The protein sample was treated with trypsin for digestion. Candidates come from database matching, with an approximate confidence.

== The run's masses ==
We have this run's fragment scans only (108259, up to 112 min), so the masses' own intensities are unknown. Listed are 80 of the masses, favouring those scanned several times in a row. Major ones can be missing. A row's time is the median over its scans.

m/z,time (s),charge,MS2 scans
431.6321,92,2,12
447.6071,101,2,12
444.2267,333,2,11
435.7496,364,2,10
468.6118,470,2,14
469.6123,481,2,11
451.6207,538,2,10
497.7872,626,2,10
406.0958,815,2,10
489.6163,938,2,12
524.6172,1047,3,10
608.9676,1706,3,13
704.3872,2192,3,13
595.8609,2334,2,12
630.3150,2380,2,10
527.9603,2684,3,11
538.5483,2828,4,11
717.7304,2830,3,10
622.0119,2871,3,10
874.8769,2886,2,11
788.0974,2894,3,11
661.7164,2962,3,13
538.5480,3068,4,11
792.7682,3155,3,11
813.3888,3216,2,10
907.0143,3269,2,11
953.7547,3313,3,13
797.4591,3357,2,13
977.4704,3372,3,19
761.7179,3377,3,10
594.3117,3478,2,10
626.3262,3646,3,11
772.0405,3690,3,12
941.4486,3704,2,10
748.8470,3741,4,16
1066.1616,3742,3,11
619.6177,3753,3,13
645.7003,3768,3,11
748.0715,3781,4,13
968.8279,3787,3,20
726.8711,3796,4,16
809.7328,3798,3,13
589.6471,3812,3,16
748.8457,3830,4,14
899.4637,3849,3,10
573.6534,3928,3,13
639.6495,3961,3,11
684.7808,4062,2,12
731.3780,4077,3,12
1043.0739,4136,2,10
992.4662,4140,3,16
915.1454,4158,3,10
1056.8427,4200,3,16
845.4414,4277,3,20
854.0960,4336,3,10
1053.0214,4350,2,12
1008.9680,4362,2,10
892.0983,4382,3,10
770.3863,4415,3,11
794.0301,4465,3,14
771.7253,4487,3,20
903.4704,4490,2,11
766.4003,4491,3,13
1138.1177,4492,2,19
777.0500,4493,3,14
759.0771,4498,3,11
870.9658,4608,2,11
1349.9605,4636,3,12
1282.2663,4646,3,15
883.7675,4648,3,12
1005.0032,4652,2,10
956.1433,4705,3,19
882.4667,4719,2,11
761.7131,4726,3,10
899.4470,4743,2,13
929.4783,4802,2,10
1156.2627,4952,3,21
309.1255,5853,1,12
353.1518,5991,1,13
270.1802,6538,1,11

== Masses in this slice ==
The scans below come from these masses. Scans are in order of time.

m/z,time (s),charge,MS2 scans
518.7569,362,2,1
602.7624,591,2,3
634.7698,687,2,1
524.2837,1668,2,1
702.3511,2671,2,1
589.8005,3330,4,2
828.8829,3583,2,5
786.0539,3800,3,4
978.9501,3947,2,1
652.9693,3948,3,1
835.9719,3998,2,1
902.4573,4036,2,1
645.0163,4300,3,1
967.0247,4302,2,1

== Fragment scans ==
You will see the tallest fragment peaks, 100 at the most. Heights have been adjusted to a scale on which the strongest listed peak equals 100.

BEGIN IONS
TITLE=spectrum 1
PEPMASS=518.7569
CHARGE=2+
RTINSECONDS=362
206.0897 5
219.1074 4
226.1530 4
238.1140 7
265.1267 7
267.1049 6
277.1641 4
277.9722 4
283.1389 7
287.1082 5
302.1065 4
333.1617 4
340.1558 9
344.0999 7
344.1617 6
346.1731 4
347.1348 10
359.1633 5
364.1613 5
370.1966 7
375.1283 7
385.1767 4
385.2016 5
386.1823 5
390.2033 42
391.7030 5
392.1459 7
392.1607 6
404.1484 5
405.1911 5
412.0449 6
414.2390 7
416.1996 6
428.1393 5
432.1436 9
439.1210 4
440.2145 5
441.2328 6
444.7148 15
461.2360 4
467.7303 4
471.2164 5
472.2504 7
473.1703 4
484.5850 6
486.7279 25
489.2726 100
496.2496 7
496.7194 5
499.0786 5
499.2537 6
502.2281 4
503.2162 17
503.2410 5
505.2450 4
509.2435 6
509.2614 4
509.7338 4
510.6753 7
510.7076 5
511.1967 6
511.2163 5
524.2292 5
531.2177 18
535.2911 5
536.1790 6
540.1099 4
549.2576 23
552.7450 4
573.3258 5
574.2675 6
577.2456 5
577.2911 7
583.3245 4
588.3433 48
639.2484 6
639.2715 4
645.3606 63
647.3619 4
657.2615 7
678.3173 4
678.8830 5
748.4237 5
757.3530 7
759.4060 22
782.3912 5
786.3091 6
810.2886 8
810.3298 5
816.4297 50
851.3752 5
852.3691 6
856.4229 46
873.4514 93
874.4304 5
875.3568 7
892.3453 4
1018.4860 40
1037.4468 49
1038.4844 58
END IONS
Identified fragments: 390.2033 is y(3), 489.2726 is y(4), 588.3433 is y(5), 645.3606 is y(6), 759.4060 is y(7), 816.4297 is y(8), 873.4514 is y(9), 392.1607 is b(4), 472.2504 is y(4)-NH3, 856.4229 is y(9)-NH3, 375.1283 is b(4)-NH3, 432.1436 is b(5)-NH3, 531.2177 is b(6)-NH3, 364.1613 is a(4)
Sequence: YGGNGVVNTR - 99%

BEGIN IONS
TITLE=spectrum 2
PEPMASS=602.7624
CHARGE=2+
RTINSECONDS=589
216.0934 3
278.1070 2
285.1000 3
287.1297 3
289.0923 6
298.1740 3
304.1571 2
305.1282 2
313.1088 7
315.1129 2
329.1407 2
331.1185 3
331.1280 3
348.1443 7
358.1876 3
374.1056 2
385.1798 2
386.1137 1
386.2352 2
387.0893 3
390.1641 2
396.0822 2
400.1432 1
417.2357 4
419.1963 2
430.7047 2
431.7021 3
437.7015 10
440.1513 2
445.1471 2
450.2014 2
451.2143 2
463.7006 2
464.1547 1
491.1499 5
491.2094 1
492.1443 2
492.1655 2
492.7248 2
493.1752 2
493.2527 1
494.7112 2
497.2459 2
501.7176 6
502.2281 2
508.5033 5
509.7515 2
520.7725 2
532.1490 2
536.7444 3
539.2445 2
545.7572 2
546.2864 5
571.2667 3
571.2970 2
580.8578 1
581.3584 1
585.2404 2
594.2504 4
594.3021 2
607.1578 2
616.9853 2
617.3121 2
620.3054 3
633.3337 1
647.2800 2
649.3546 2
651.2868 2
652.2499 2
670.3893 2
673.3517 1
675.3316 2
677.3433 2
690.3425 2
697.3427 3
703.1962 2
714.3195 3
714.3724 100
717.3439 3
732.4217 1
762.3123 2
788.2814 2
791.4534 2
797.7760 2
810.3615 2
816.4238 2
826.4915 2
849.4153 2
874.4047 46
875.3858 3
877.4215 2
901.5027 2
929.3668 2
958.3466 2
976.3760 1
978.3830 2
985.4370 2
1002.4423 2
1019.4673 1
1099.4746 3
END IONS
Identified fragments: 304.1571 is y(2), 417.2357 is y(3), 546.2864 is y(4), 617.3121 is y(5), 714.3724 is y(6), 874.4047 is y(7), 437.7015 is y(7)²⁺, 1002.4423 is y(8), 331.1280 is b(3), 491.1499 is b(4), 788.2814 is b(7), 287.1297 is y(2)-NH3, 697.3427 is y(6)-NH3, 985.4370 is y(8)-NH3, 492.7248 is y(8)-H2O²⁺, 536.7444 is y(9)-NH3²⁺, 313.1088 is b(3)-H2O, 594.2504 is prec-NH3²⁺, 289.0923 is QC[Carbamidomethyl] internal
Sequence: DSQC[Carbamidomethyl]PAEIER - 98%

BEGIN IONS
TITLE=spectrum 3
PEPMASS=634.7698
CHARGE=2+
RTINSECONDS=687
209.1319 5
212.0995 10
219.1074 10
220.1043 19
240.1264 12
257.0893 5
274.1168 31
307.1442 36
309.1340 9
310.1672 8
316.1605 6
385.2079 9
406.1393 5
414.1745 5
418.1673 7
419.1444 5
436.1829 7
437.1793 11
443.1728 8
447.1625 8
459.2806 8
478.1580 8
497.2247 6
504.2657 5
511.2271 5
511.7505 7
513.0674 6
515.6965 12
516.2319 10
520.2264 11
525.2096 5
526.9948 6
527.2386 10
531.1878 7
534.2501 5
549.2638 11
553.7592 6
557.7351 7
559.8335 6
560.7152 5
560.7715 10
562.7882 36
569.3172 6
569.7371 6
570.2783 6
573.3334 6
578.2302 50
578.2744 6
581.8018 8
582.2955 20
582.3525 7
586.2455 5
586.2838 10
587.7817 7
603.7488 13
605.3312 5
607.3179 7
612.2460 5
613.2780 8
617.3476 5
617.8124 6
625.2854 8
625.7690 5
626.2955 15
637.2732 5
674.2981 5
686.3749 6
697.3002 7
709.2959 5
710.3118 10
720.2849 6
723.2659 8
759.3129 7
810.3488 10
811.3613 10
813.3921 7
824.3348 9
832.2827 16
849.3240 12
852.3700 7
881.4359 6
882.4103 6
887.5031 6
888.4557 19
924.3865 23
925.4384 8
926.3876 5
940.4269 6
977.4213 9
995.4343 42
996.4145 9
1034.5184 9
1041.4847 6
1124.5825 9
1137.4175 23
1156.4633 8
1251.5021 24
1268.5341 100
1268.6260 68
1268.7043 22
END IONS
Identified fragments: -
Sequence: no reliable match

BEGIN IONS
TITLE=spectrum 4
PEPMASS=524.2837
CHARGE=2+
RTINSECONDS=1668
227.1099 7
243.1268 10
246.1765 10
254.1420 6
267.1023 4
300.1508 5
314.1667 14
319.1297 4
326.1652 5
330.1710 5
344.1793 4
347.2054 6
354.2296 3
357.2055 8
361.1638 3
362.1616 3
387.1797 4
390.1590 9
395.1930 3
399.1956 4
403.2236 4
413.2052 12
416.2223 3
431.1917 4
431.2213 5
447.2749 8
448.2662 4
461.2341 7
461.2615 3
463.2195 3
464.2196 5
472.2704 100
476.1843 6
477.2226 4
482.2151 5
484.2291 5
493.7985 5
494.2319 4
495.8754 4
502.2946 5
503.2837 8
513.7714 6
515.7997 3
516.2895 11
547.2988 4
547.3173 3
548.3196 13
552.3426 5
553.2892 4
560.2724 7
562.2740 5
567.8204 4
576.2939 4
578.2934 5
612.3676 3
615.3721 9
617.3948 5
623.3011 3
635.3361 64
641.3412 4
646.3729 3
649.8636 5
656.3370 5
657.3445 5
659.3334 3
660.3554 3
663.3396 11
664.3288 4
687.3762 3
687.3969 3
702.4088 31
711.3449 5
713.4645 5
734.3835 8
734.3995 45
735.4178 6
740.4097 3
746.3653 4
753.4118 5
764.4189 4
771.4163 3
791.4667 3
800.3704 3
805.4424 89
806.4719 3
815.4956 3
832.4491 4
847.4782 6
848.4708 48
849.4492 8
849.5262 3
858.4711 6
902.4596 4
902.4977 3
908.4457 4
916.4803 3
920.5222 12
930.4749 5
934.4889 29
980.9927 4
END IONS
Identified fragments: 246.1765 is y(2), 472.2704 is y(4), 635.3361 is y(5), 734.3995 is y(6), 805.4424 is y(7), 403.2236 is y(7)²⁺, 934.4889 is y(8), 243.1268 is b(2), 314.1667 is b(3), 576.2939 is b(5), 357.2055 is y(3)-H2O, 916.4803 is y(8)-H2O, 300.1508 is EAV internal, 326.1652 is PEV internal, 390.1590 is YPE internal, 431.2213 is AVYP internal
Sequence: LEAVYPEVK - 95%

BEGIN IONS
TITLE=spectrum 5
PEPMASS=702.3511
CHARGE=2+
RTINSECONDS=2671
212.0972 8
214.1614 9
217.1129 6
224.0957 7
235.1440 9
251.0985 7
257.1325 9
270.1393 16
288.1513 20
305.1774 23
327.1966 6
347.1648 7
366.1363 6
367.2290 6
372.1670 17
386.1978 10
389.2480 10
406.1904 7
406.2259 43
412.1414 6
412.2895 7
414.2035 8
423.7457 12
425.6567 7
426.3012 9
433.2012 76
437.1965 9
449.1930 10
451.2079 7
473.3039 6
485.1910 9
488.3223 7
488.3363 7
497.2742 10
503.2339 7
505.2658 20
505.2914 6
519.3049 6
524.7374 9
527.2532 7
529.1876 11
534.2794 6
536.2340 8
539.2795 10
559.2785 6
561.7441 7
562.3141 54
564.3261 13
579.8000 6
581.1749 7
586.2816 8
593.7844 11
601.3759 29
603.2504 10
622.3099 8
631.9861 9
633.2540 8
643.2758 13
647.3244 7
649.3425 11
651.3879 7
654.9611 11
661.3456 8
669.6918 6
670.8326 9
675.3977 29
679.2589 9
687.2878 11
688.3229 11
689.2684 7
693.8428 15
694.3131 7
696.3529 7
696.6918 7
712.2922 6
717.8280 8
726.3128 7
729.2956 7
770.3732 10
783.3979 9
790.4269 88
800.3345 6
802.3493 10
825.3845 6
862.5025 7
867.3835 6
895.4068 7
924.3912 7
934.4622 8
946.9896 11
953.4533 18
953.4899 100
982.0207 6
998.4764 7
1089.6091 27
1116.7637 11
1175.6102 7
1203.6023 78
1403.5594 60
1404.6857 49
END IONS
Identified fragments: 305.1774 is y(3), 406.2259 is y(4), 505.2914 is y(5), 562.3141 is y(6), 675.3977 is y(7), 790.4269 is y(8), 953.4899 is y(9), 1203.6023 is y(11), 288.1513 is b(3), 451.2079 is b(4), 729.2956 is b(6), 998.4764 is b(9), 593.7844 is y(11)-NH3²⁺, 270.1393 is b(3)-H2O, 433.2012 is b(4)-H2O, 693.8428 is prec-NH3²⁺, 529.1876 is SYYD internal
Sequence: SISYYDLGVTTGK - 99%

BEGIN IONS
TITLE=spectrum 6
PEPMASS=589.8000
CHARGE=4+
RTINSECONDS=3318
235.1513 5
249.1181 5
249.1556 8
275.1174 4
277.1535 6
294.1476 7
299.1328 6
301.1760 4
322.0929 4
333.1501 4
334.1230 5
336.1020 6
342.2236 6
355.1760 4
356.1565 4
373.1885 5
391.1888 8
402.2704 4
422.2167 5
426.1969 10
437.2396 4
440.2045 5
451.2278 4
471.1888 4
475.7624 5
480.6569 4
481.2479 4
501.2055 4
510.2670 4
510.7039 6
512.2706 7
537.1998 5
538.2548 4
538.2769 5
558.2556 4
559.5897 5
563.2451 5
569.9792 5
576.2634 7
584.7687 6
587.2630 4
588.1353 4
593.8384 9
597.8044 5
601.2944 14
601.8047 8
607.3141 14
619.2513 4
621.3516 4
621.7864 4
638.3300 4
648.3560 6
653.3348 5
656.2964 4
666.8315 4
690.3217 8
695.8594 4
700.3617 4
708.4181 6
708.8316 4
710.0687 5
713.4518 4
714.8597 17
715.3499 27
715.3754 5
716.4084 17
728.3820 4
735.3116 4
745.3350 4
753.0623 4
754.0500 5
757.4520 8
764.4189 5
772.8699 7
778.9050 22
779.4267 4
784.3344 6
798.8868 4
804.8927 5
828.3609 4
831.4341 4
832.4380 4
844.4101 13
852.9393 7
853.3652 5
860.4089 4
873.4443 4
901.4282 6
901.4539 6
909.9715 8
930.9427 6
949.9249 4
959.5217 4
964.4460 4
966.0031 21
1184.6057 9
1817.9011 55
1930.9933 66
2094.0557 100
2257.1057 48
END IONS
Identified fragments: 959.5217 is y(8), 601.8047 is y(10)²⁺, 714.8597 is y(12)²⁺, 778.9050 is y(13)²⁺, 1817.9011 is y(15), 1930.9933 is y(16), 966.0031 is y(16)²⁺, 2094.0557 is y(17), 2257.1057 is y(18), 426.1969 is b(3), 653.3348 is b(5), 1184.6057 is y(10)-H2O, 235.1513 is a(2)
Sequence: VYYLNFKPEQDEAWQNLAK - 45%

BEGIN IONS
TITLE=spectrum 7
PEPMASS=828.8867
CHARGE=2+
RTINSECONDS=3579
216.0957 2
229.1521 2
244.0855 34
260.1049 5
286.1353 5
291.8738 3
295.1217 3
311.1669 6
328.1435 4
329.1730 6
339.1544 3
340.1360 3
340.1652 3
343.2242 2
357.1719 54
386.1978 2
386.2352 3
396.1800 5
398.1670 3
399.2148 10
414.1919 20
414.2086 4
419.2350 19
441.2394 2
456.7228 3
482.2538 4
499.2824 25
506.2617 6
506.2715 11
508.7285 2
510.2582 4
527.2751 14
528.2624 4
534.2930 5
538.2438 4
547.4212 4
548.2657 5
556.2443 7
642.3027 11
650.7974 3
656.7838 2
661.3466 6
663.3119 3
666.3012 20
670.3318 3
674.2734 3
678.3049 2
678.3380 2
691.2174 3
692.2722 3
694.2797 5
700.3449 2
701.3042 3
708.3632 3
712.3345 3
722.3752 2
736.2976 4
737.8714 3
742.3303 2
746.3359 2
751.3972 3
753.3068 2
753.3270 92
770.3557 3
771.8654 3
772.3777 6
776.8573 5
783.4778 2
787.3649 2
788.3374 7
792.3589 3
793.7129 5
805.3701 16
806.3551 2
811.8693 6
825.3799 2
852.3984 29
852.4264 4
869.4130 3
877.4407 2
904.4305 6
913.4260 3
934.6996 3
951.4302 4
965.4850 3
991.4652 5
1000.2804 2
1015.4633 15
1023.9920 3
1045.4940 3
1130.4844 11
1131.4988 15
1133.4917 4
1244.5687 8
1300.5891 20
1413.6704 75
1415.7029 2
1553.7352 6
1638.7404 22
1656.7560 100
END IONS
Identified fragments: 419.2350 is y(3), 506.2715 is y(4), 666.3012 is y(5), 753.3270 is y(6), 852.3984 is y(7), 1015.4633 is y(8), 1130.4844 is y(9), 1300.5891 is y(11), 650.7974 is y(11)²⁺, 1413.6704 is y(12), 771.8654 is y(13)²⁺, 357.1719 is b(3), 414.1919 is b(4), 527.2751 is b(5), 642.3027 is b(6), 805.3701 is b(7), 904.4305 is b(8), 991.4652 is b(9), 736.2976 is y(6)-NH3, 396.1800 is b(4)-H2O, 510.2582 is b(5)-NH3, 787.3649 is b(7)-H2O, 788.3374 is b(7)-NH3, 1133.4917 is b(10)-H2O, 216.0957 is a(2), 329.1730 is a(3), 386.1978 is a(4), 499.2824 is a(5), 1656.7560 is prec, 286.1353 is GLD internal
Sequence: NEIGLDYVSC[Carbamidomethyl]SPFR - 99%

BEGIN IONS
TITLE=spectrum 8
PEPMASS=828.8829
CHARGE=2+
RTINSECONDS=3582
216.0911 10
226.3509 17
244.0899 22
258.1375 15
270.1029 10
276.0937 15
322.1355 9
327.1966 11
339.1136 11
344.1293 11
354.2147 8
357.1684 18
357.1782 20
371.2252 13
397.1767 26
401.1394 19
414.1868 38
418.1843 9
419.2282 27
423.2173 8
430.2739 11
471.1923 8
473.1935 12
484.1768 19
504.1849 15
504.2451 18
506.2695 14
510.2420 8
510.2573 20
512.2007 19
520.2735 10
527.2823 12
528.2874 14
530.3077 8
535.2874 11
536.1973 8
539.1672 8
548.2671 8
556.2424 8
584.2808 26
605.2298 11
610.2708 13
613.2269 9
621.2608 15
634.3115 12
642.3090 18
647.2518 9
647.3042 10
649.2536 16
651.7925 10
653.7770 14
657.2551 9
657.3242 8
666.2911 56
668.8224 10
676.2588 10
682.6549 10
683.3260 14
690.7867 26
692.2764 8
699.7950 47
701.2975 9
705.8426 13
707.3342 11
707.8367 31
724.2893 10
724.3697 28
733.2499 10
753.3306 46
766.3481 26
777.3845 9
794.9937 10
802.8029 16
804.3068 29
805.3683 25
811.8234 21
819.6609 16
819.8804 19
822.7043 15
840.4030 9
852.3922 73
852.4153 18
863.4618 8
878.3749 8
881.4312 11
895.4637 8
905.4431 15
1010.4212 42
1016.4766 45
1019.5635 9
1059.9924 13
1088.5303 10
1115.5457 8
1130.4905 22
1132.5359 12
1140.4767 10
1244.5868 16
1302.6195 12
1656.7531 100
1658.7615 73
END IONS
Same precursor as scan 7 and at about the same time. Recurring here: that scan's b(5), b(6), b(7), y(4), y(5), y(6), y(7) and y(9).
Identified fragments: 506.2695 is y(4), 666.2911 is y(5), 753.3306 is y(6), 852.3922 is y(7), 1130.4905 is y(9), 707.3342 is y(12)²⁺, 244.0899 is b(2), 357.1782 is b(3), 527.2823 is b(5), 642.3090 is b(6), 805.3683 is b(7), 418.1843 is y(7)-NH3²⁺, 397.1767 is b(4)-NH3, 510.2573 is b(5)-NH3, 819.8804 is prec-H2O²⁺, 1656.7531 is prec
Sequence: NEIGLDYVSC[Carbamidomethyl]SPFR - 99%

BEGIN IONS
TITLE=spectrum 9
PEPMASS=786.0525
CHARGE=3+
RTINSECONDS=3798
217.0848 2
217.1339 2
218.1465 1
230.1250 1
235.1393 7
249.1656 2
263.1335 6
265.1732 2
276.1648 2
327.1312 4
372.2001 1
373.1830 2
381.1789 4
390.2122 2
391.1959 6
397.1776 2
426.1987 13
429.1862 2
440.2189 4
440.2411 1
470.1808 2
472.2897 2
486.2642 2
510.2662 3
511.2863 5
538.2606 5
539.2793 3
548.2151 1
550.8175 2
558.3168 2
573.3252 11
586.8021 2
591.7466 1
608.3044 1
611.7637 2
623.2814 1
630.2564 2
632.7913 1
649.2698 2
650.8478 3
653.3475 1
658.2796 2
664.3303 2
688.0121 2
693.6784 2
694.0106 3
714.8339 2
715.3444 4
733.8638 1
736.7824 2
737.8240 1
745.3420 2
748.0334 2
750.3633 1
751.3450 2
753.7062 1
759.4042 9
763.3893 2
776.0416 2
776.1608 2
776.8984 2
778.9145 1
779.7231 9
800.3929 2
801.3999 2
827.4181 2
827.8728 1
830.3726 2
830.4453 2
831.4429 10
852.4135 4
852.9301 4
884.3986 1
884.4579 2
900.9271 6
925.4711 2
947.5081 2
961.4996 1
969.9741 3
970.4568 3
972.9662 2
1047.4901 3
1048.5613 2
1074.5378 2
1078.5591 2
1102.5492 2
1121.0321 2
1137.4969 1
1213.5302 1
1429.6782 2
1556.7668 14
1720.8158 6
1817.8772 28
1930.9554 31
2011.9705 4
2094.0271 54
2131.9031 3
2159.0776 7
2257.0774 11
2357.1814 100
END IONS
Identified fragments: 218.1465 is y(2), 573.3252 is y(5), 759.4042 is y(6), 830.4453 is y(7), 1074.5378 is y(9), 714.8339 is y(12)²⁺, 1556.7668 is y(13), 852.4135 is y(14)²⁺, 1817.8772 is y(15), 1930.9554 is y(16), 2094.0271 is y(17), 1047.4901 is y(17)²⁺, 2257.0774 is y(18), 263.1335 is b(2), 426.1987 is b(3), 539.2793 is b(4), 800.3929 is b(6), 900.9271 is y(15)-NH3²⁺, 235.1393 is a(2), 511.2863 is a(4), 390.2122 is NFK internal, 391.1959 is YLN internal, 429.1862 is WQN internal, 470.1808 is PEQD internal, 538.2606 is YLNF internal
Sequence: VYYLNFKPEQDEAWQNLAK - 99%

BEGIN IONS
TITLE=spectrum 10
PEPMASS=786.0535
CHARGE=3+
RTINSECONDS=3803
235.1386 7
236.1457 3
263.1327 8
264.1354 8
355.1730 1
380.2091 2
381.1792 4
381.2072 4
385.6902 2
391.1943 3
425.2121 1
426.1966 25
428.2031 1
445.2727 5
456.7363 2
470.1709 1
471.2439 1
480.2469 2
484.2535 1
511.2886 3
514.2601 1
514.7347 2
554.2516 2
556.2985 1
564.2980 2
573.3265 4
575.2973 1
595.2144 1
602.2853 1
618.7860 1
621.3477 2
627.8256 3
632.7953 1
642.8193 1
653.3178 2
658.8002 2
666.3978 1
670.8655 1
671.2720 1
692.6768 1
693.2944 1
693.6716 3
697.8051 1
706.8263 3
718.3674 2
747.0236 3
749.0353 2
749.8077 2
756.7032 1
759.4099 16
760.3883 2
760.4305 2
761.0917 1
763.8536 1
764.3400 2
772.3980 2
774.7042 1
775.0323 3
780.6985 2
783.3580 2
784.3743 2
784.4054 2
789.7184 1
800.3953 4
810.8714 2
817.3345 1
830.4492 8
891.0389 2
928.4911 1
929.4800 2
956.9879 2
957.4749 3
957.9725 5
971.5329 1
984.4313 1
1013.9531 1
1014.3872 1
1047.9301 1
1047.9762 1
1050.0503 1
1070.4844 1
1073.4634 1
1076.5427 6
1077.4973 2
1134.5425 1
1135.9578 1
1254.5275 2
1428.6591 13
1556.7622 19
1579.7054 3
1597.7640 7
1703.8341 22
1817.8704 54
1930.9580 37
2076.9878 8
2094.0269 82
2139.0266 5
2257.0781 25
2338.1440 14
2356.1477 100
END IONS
Same precursor as scan 9 and at about the same time. Recurring here: that scan's y(5), y(6), y(7), y(13), y(15), y(16), y(17) and y(18).
Identified fragments: 445.2727 is y(4), 573.3265 is y(5), 759.4099 is y(6), 380.2091 is y(6)²⁺, 830.4492 is y(7), 480.2469 is y(8)²⁺, 1428.6591 is y(12), 1556.7622 is y(13), 1703.8341 is y(14), 1817.8704 is y(15), 1930.9580 is y(16), 2094.0269 is y(17), 2257.0781 is y(18), 263.1327 is b(2), 426.1966 is b(3), 653.3178 is b(5), 800.3953 is b(6), 928.4911 is b(7), 763.8536 is b(12)²⁺, 1597.7640 is b(13), 2139.0266 is b(17), 556.2985 is y(5)-NH3, 471.2439 is y(8)-H2O²⁺, 956.9879 is y(16)-H2O²⁺, 957.4749 is y(16)-NH3²⁺, 2076.9878 is y(17)-NH3, 783.3580 is b(6)-NH3, 1579.7054 is b(13)-H2O, 235.1386 is a(2), 772.3980 is a(6), 2356.1477 is prec, 391.1943 is YLN internal, 957.9725 is y(16)-NH3²⁺ M+1
Sequence: VYYLNFKPEQDEAWQNLAK - 99%

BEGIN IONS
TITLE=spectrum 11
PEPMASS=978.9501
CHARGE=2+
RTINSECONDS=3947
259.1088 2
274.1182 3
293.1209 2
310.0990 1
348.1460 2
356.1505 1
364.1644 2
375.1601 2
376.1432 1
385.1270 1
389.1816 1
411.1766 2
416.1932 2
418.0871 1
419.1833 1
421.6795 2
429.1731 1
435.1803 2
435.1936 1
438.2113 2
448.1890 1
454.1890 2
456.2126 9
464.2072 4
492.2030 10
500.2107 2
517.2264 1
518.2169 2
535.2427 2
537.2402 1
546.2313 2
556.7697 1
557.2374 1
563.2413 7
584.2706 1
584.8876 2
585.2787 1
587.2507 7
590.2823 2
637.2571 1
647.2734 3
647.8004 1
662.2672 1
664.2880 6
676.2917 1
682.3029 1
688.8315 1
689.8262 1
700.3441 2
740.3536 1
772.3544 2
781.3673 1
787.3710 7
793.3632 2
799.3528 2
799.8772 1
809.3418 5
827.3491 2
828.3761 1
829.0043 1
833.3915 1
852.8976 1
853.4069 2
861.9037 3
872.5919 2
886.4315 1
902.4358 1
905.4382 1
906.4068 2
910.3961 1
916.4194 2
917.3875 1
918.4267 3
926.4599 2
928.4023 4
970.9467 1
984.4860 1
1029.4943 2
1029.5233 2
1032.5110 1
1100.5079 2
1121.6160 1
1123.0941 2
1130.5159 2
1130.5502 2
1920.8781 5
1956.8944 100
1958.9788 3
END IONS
Identified fragments: 456.2126 is y(4), 587.2507 is y(5), 700.3441 is y(6), 787.3710 is y(7), 916.4194 is y(8), 1029.4943 is y(9), 1130.5502 is y(10), 833.3915 is y(15)²⁺, 861.9037 is y(16)²⁺, 492.2030 is b(5), 563.2413 is b(6), 664.2880 is b(7), 827.3491 is b(8), 928.4023 is b(9), 438.2113 is y(4)-H2O, 556.7697 is y(10)-H2O²⁺, 688.8315 is y(12)-H2O²⁺, 852.8976 is y(16)-H2O²⁺, 853.4069 is y(16)-NH3²⁺, 274.1182 is b(3)-H2O, 809.3418 is b(8)-H2O, 910.3961 is b(9)-H2O, 464.2072 is a(5), 799.3528 is a(8), 1956.8944 is prec
Sequence: FSGAEATYTIESLMHDGK - 99%

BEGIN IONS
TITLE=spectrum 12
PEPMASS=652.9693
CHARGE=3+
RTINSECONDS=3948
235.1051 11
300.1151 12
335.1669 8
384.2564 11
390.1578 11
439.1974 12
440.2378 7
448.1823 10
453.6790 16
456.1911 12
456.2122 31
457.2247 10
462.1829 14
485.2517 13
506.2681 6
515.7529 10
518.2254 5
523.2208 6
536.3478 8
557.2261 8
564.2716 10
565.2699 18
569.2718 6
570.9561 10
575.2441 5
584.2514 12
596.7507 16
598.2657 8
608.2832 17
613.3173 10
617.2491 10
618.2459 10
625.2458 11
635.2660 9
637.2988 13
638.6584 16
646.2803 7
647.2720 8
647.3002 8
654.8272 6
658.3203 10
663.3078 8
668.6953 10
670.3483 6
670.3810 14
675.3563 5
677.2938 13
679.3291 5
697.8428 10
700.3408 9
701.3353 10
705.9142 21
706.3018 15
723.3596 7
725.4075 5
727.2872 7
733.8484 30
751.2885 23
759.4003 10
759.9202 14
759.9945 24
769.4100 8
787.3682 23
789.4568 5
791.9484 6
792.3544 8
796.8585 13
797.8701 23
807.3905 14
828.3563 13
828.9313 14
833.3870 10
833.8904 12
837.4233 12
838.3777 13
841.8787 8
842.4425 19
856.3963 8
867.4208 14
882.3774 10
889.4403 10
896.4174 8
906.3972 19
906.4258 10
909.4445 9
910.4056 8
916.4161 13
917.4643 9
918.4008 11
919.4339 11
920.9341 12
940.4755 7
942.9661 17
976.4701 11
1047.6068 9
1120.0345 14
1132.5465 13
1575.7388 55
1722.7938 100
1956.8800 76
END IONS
Same neutral mass as scan 11, in a different charge state and at about the same time. Recurring here: that scan's y(4), y(6), y(7), y(8) and y(15)²⁺.
Identified fragments: 456.2122 is y(4), 700.3408 is y(6), 787.3682 is y(7), 916.4161 is y(8), 647.3002 is y(11)²⁺, 697.8428 is y(12)²⁺, 797.8701 is y(14)²⁺, 833.3870 is y(15)²⁺, 1722.7938 is y(16), 235.1051 is b(2), 439.1974 is y(4)-NH3, 896.4174 is y(17)-H2O²⁺, 646.2803 is b(7)-H2O, 910.4056 is b(9)-H2O, 1956.8800 is prec, 833.8904 is y(15)²⁺ M+1
Sequence: FSGAEATYTIESLMHDGK - 99%

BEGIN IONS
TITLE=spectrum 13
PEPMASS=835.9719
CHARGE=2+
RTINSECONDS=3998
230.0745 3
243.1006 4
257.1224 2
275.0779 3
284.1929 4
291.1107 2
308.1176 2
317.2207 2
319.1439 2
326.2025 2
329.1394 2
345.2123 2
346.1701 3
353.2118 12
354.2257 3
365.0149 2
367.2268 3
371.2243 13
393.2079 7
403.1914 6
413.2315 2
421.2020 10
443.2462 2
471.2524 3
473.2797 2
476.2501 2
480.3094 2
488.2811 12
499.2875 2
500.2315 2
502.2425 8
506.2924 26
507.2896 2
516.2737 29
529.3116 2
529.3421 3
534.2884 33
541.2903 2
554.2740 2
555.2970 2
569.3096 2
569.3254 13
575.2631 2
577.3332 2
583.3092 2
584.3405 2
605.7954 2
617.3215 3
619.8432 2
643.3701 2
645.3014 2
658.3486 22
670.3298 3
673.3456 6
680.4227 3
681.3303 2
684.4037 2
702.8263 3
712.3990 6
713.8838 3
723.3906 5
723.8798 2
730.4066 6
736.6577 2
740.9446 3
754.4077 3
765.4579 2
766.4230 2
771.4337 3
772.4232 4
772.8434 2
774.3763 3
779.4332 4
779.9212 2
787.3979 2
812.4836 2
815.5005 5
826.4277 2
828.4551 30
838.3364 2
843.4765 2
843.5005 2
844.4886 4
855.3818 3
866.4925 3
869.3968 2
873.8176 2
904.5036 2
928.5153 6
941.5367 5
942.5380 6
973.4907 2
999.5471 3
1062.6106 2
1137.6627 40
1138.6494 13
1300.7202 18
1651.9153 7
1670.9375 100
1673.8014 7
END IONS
Identified fragments: 502.2425 is y(5), 658.3486 is y(6), 771.4337 is y(7), 828.4551 is y(8), 941.5367 is y(9), 1137.6627 is y(11), 569.3254 is y(11)²⁺, 1300.7202 is y(12), 779.4332 is y(15)²⁺, 284.1929 is b(3), 371.2243 is b(4), 534.2884 is b(5), 730.4066 is b(7), 843.5005 is b(8), 684.4037 is b(13)²⁺, 740.9446 is b(14)²⁺, 754.4077 is y(7)-NH3, 713.8838 is y(14)-H2O²⁺, 353.2118 is b(4)-H2O, 516.2737 is b(5)-H2O, 712.3990 is b(7)-H2O, 506.2924 is a(5), 815.5005 is a(8), 1670.9375 is prec
Sequence: LIGSYPVIGIRPTIDG - 99%

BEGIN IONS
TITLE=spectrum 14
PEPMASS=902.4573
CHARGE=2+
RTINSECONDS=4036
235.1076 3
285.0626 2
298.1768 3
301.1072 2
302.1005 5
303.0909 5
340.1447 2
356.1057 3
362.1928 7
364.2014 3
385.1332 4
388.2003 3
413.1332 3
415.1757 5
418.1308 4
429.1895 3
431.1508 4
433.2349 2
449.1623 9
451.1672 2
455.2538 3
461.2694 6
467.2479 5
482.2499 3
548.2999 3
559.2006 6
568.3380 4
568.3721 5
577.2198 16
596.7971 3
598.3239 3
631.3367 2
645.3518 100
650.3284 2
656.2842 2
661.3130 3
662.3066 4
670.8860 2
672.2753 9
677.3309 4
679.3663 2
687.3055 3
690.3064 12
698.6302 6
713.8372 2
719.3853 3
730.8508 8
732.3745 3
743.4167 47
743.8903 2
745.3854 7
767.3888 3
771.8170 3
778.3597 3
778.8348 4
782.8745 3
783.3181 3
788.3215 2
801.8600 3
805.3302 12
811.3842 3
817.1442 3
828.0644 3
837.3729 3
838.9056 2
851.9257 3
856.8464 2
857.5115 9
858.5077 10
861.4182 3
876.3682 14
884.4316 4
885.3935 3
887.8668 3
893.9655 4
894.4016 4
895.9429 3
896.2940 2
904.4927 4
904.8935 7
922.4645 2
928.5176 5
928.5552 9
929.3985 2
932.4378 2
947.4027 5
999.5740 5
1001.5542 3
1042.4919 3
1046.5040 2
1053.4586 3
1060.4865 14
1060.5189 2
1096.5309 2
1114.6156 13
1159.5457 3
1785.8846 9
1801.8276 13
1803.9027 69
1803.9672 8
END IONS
Identified fragments: 461.2694 is y(5), 548.2999 is y(6), 645.3518 is y(7), 857.5115 is y(9), 999.5740 is y(11), 1114.6156 is y(12), 302.1005 is b(3), 449.1623 is b(4), 577.2198 is b(5), 690.3064 is b(6), 805.3302 is b(7), 876.3682 is b(8), 947.4027 is b(9), 1060.4865 is b(10), 1159.5457 is b(11), 431.1508 is b(4)-H2O, 929.3985 is b(9)-H2O, 662.3066 is a(6), 1803.9027 is prec
Sequence: DGEFQLDAAIVPSVGASK - 99%

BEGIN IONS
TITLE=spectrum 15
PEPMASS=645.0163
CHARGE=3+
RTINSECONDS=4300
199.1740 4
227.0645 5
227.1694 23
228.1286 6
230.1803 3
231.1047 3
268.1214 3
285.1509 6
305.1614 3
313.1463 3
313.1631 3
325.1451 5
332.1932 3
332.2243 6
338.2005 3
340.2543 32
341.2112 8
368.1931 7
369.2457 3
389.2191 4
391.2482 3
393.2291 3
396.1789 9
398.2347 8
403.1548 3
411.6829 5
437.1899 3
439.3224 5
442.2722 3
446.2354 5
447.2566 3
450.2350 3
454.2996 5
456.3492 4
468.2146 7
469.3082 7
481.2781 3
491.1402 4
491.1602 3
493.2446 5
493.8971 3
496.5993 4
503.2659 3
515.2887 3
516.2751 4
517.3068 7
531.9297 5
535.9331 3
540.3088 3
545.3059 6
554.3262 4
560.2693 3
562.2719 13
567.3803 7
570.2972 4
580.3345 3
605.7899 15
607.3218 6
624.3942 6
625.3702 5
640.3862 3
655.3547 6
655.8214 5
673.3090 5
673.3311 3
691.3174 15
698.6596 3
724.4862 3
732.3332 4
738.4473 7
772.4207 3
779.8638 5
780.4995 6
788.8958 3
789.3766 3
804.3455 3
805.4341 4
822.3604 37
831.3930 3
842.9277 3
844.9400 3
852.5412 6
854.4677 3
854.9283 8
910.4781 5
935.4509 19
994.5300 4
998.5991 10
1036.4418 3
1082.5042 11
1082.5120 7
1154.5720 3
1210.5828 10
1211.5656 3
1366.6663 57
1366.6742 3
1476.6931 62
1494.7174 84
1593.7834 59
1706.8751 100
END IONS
Identified fragments: 332.2243 is y(3), 447.2566 is y(4), 562.2719 is y(5), 691.3174 is y(6), 822.3604 is y(7), 411.6829 is y(7)²⁺, 935.4509 is y(8), 1082.5120 is y(9), 1210.5828 is y(11), 605.7899 is y(11)²⁺, 1366.6663 is y(13), 1494.7174 is y(14), 1593.7834 is y(15), 531.9297 is y(15)³⁺, 1706.8751 is y(16), 910.4781 is y(17)²⁺, 607.3218 is y(17)³⁺, 340.2543 is b(3), 439.3224 is b(4), 567.3803 is b(5), 624.3942 is b(6), 780.4995 is b(8), 998.5991 is b(10), 673.3090 is y(6)-H2O, 804.3455 is y(7)-H2O, 1476.6931 is y(14)-H2O, 788.8958 is y(15)-NH3²⁺, 844.9400 is y(16)-H2O²⁺, 332.1932 is AFI internal, 389.2191 is GAFI internal, 398.2347 is LVQG internal, 454.2996 is ILVQ internal, 491.1402 is MEDD internal
Sequence: LILVQGVGAFIMEDDKGK - 99%

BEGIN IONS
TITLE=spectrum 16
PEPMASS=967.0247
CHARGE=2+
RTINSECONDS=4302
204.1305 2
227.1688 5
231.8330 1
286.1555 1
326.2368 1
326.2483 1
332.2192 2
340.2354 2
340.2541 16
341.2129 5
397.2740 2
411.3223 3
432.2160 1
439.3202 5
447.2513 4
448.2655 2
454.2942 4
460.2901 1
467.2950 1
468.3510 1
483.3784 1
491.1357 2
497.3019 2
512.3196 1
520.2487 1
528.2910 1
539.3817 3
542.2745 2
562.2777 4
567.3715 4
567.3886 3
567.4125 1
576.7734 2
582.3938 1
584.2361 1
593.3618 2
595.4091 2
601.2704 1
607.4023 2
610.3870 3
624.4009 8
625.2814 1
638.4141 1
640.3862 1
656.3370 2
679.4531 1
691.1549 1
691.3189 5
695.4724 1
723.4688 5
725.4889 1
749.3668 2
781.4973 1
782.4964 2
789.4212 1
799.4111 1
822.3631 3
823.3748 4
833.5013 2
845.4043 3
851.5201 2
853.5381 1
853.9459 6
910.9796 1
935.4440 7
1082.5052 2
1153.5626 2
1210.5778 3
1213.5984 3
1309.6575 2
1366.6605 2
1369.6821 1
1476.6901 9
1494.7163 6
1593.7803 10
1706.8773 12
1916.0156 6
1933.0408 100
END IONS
Same neutral mass as scan 15, in a different charge state and at about the same time. Shared peaks include scan 15's y(7), y(8), y(9), y(11), y(13), y(14), y(15) and y(16).
Identified fragments: 204.1305 is y(2), 447.2513 is y(4), 562.2777 is y(5), 691.3189 is y(6), 822.3631 is y(7), 935.4440 is y(8), 1082.5052 is y(9), 1153.5626 is y(10), 1210.5778 is y(11), 1309.6575 is y(12), 1366.6605 is y(13), 1494.7163 is y(14), 1593.7803 is y(15), 1706.8773 is y(16), 853.9459 is y(16)²⁺, 340.2541 is b(3), 439.3202 is b(4), 567.3886 is b(5), 624.4009 is b(6), 723.4688 is b(7), 851.5201 is b(9), 1476.6901 is y(14)-H2O, 833.5013 is b(9)-H2O, 695.4724 is a(7), 1933.0408 is prec, 341.2129 is LVQ internal
Sequence: LILVQGVGAFIMEDDKGK - 99%

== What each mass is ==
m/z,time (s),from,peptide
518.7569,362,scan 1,YGGNGVVNTR
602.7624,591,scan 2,DSQC[Carbamidomethyl]PAEIER
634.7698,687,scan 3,not assigned
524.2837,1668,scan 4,LEAVYPEVK
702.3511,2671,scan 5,SISYYDLGVTTGK
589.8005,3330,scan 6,VYYLNFKPEQDEAWQNLAK (only a guess)
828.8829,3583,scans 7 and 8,NEIGLDYVSC[Carbamidomethyl]SPFR
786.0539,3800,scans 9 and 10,VYYLNFKPEQDEAWQNLAK
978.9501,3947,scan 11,FSGAEATYTIESLMHDGK
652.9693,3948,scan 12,FSGAEATYTIESLMHDGK
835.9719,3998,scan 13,LIGSYPVIGIRPTIDG
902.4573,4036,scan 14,DGEFQLDAAIVPSVGASK
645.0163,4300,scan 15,LILVQGVGAFIMEDDKGK
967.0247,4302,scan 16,LILVQGVGAFIMEDDKGK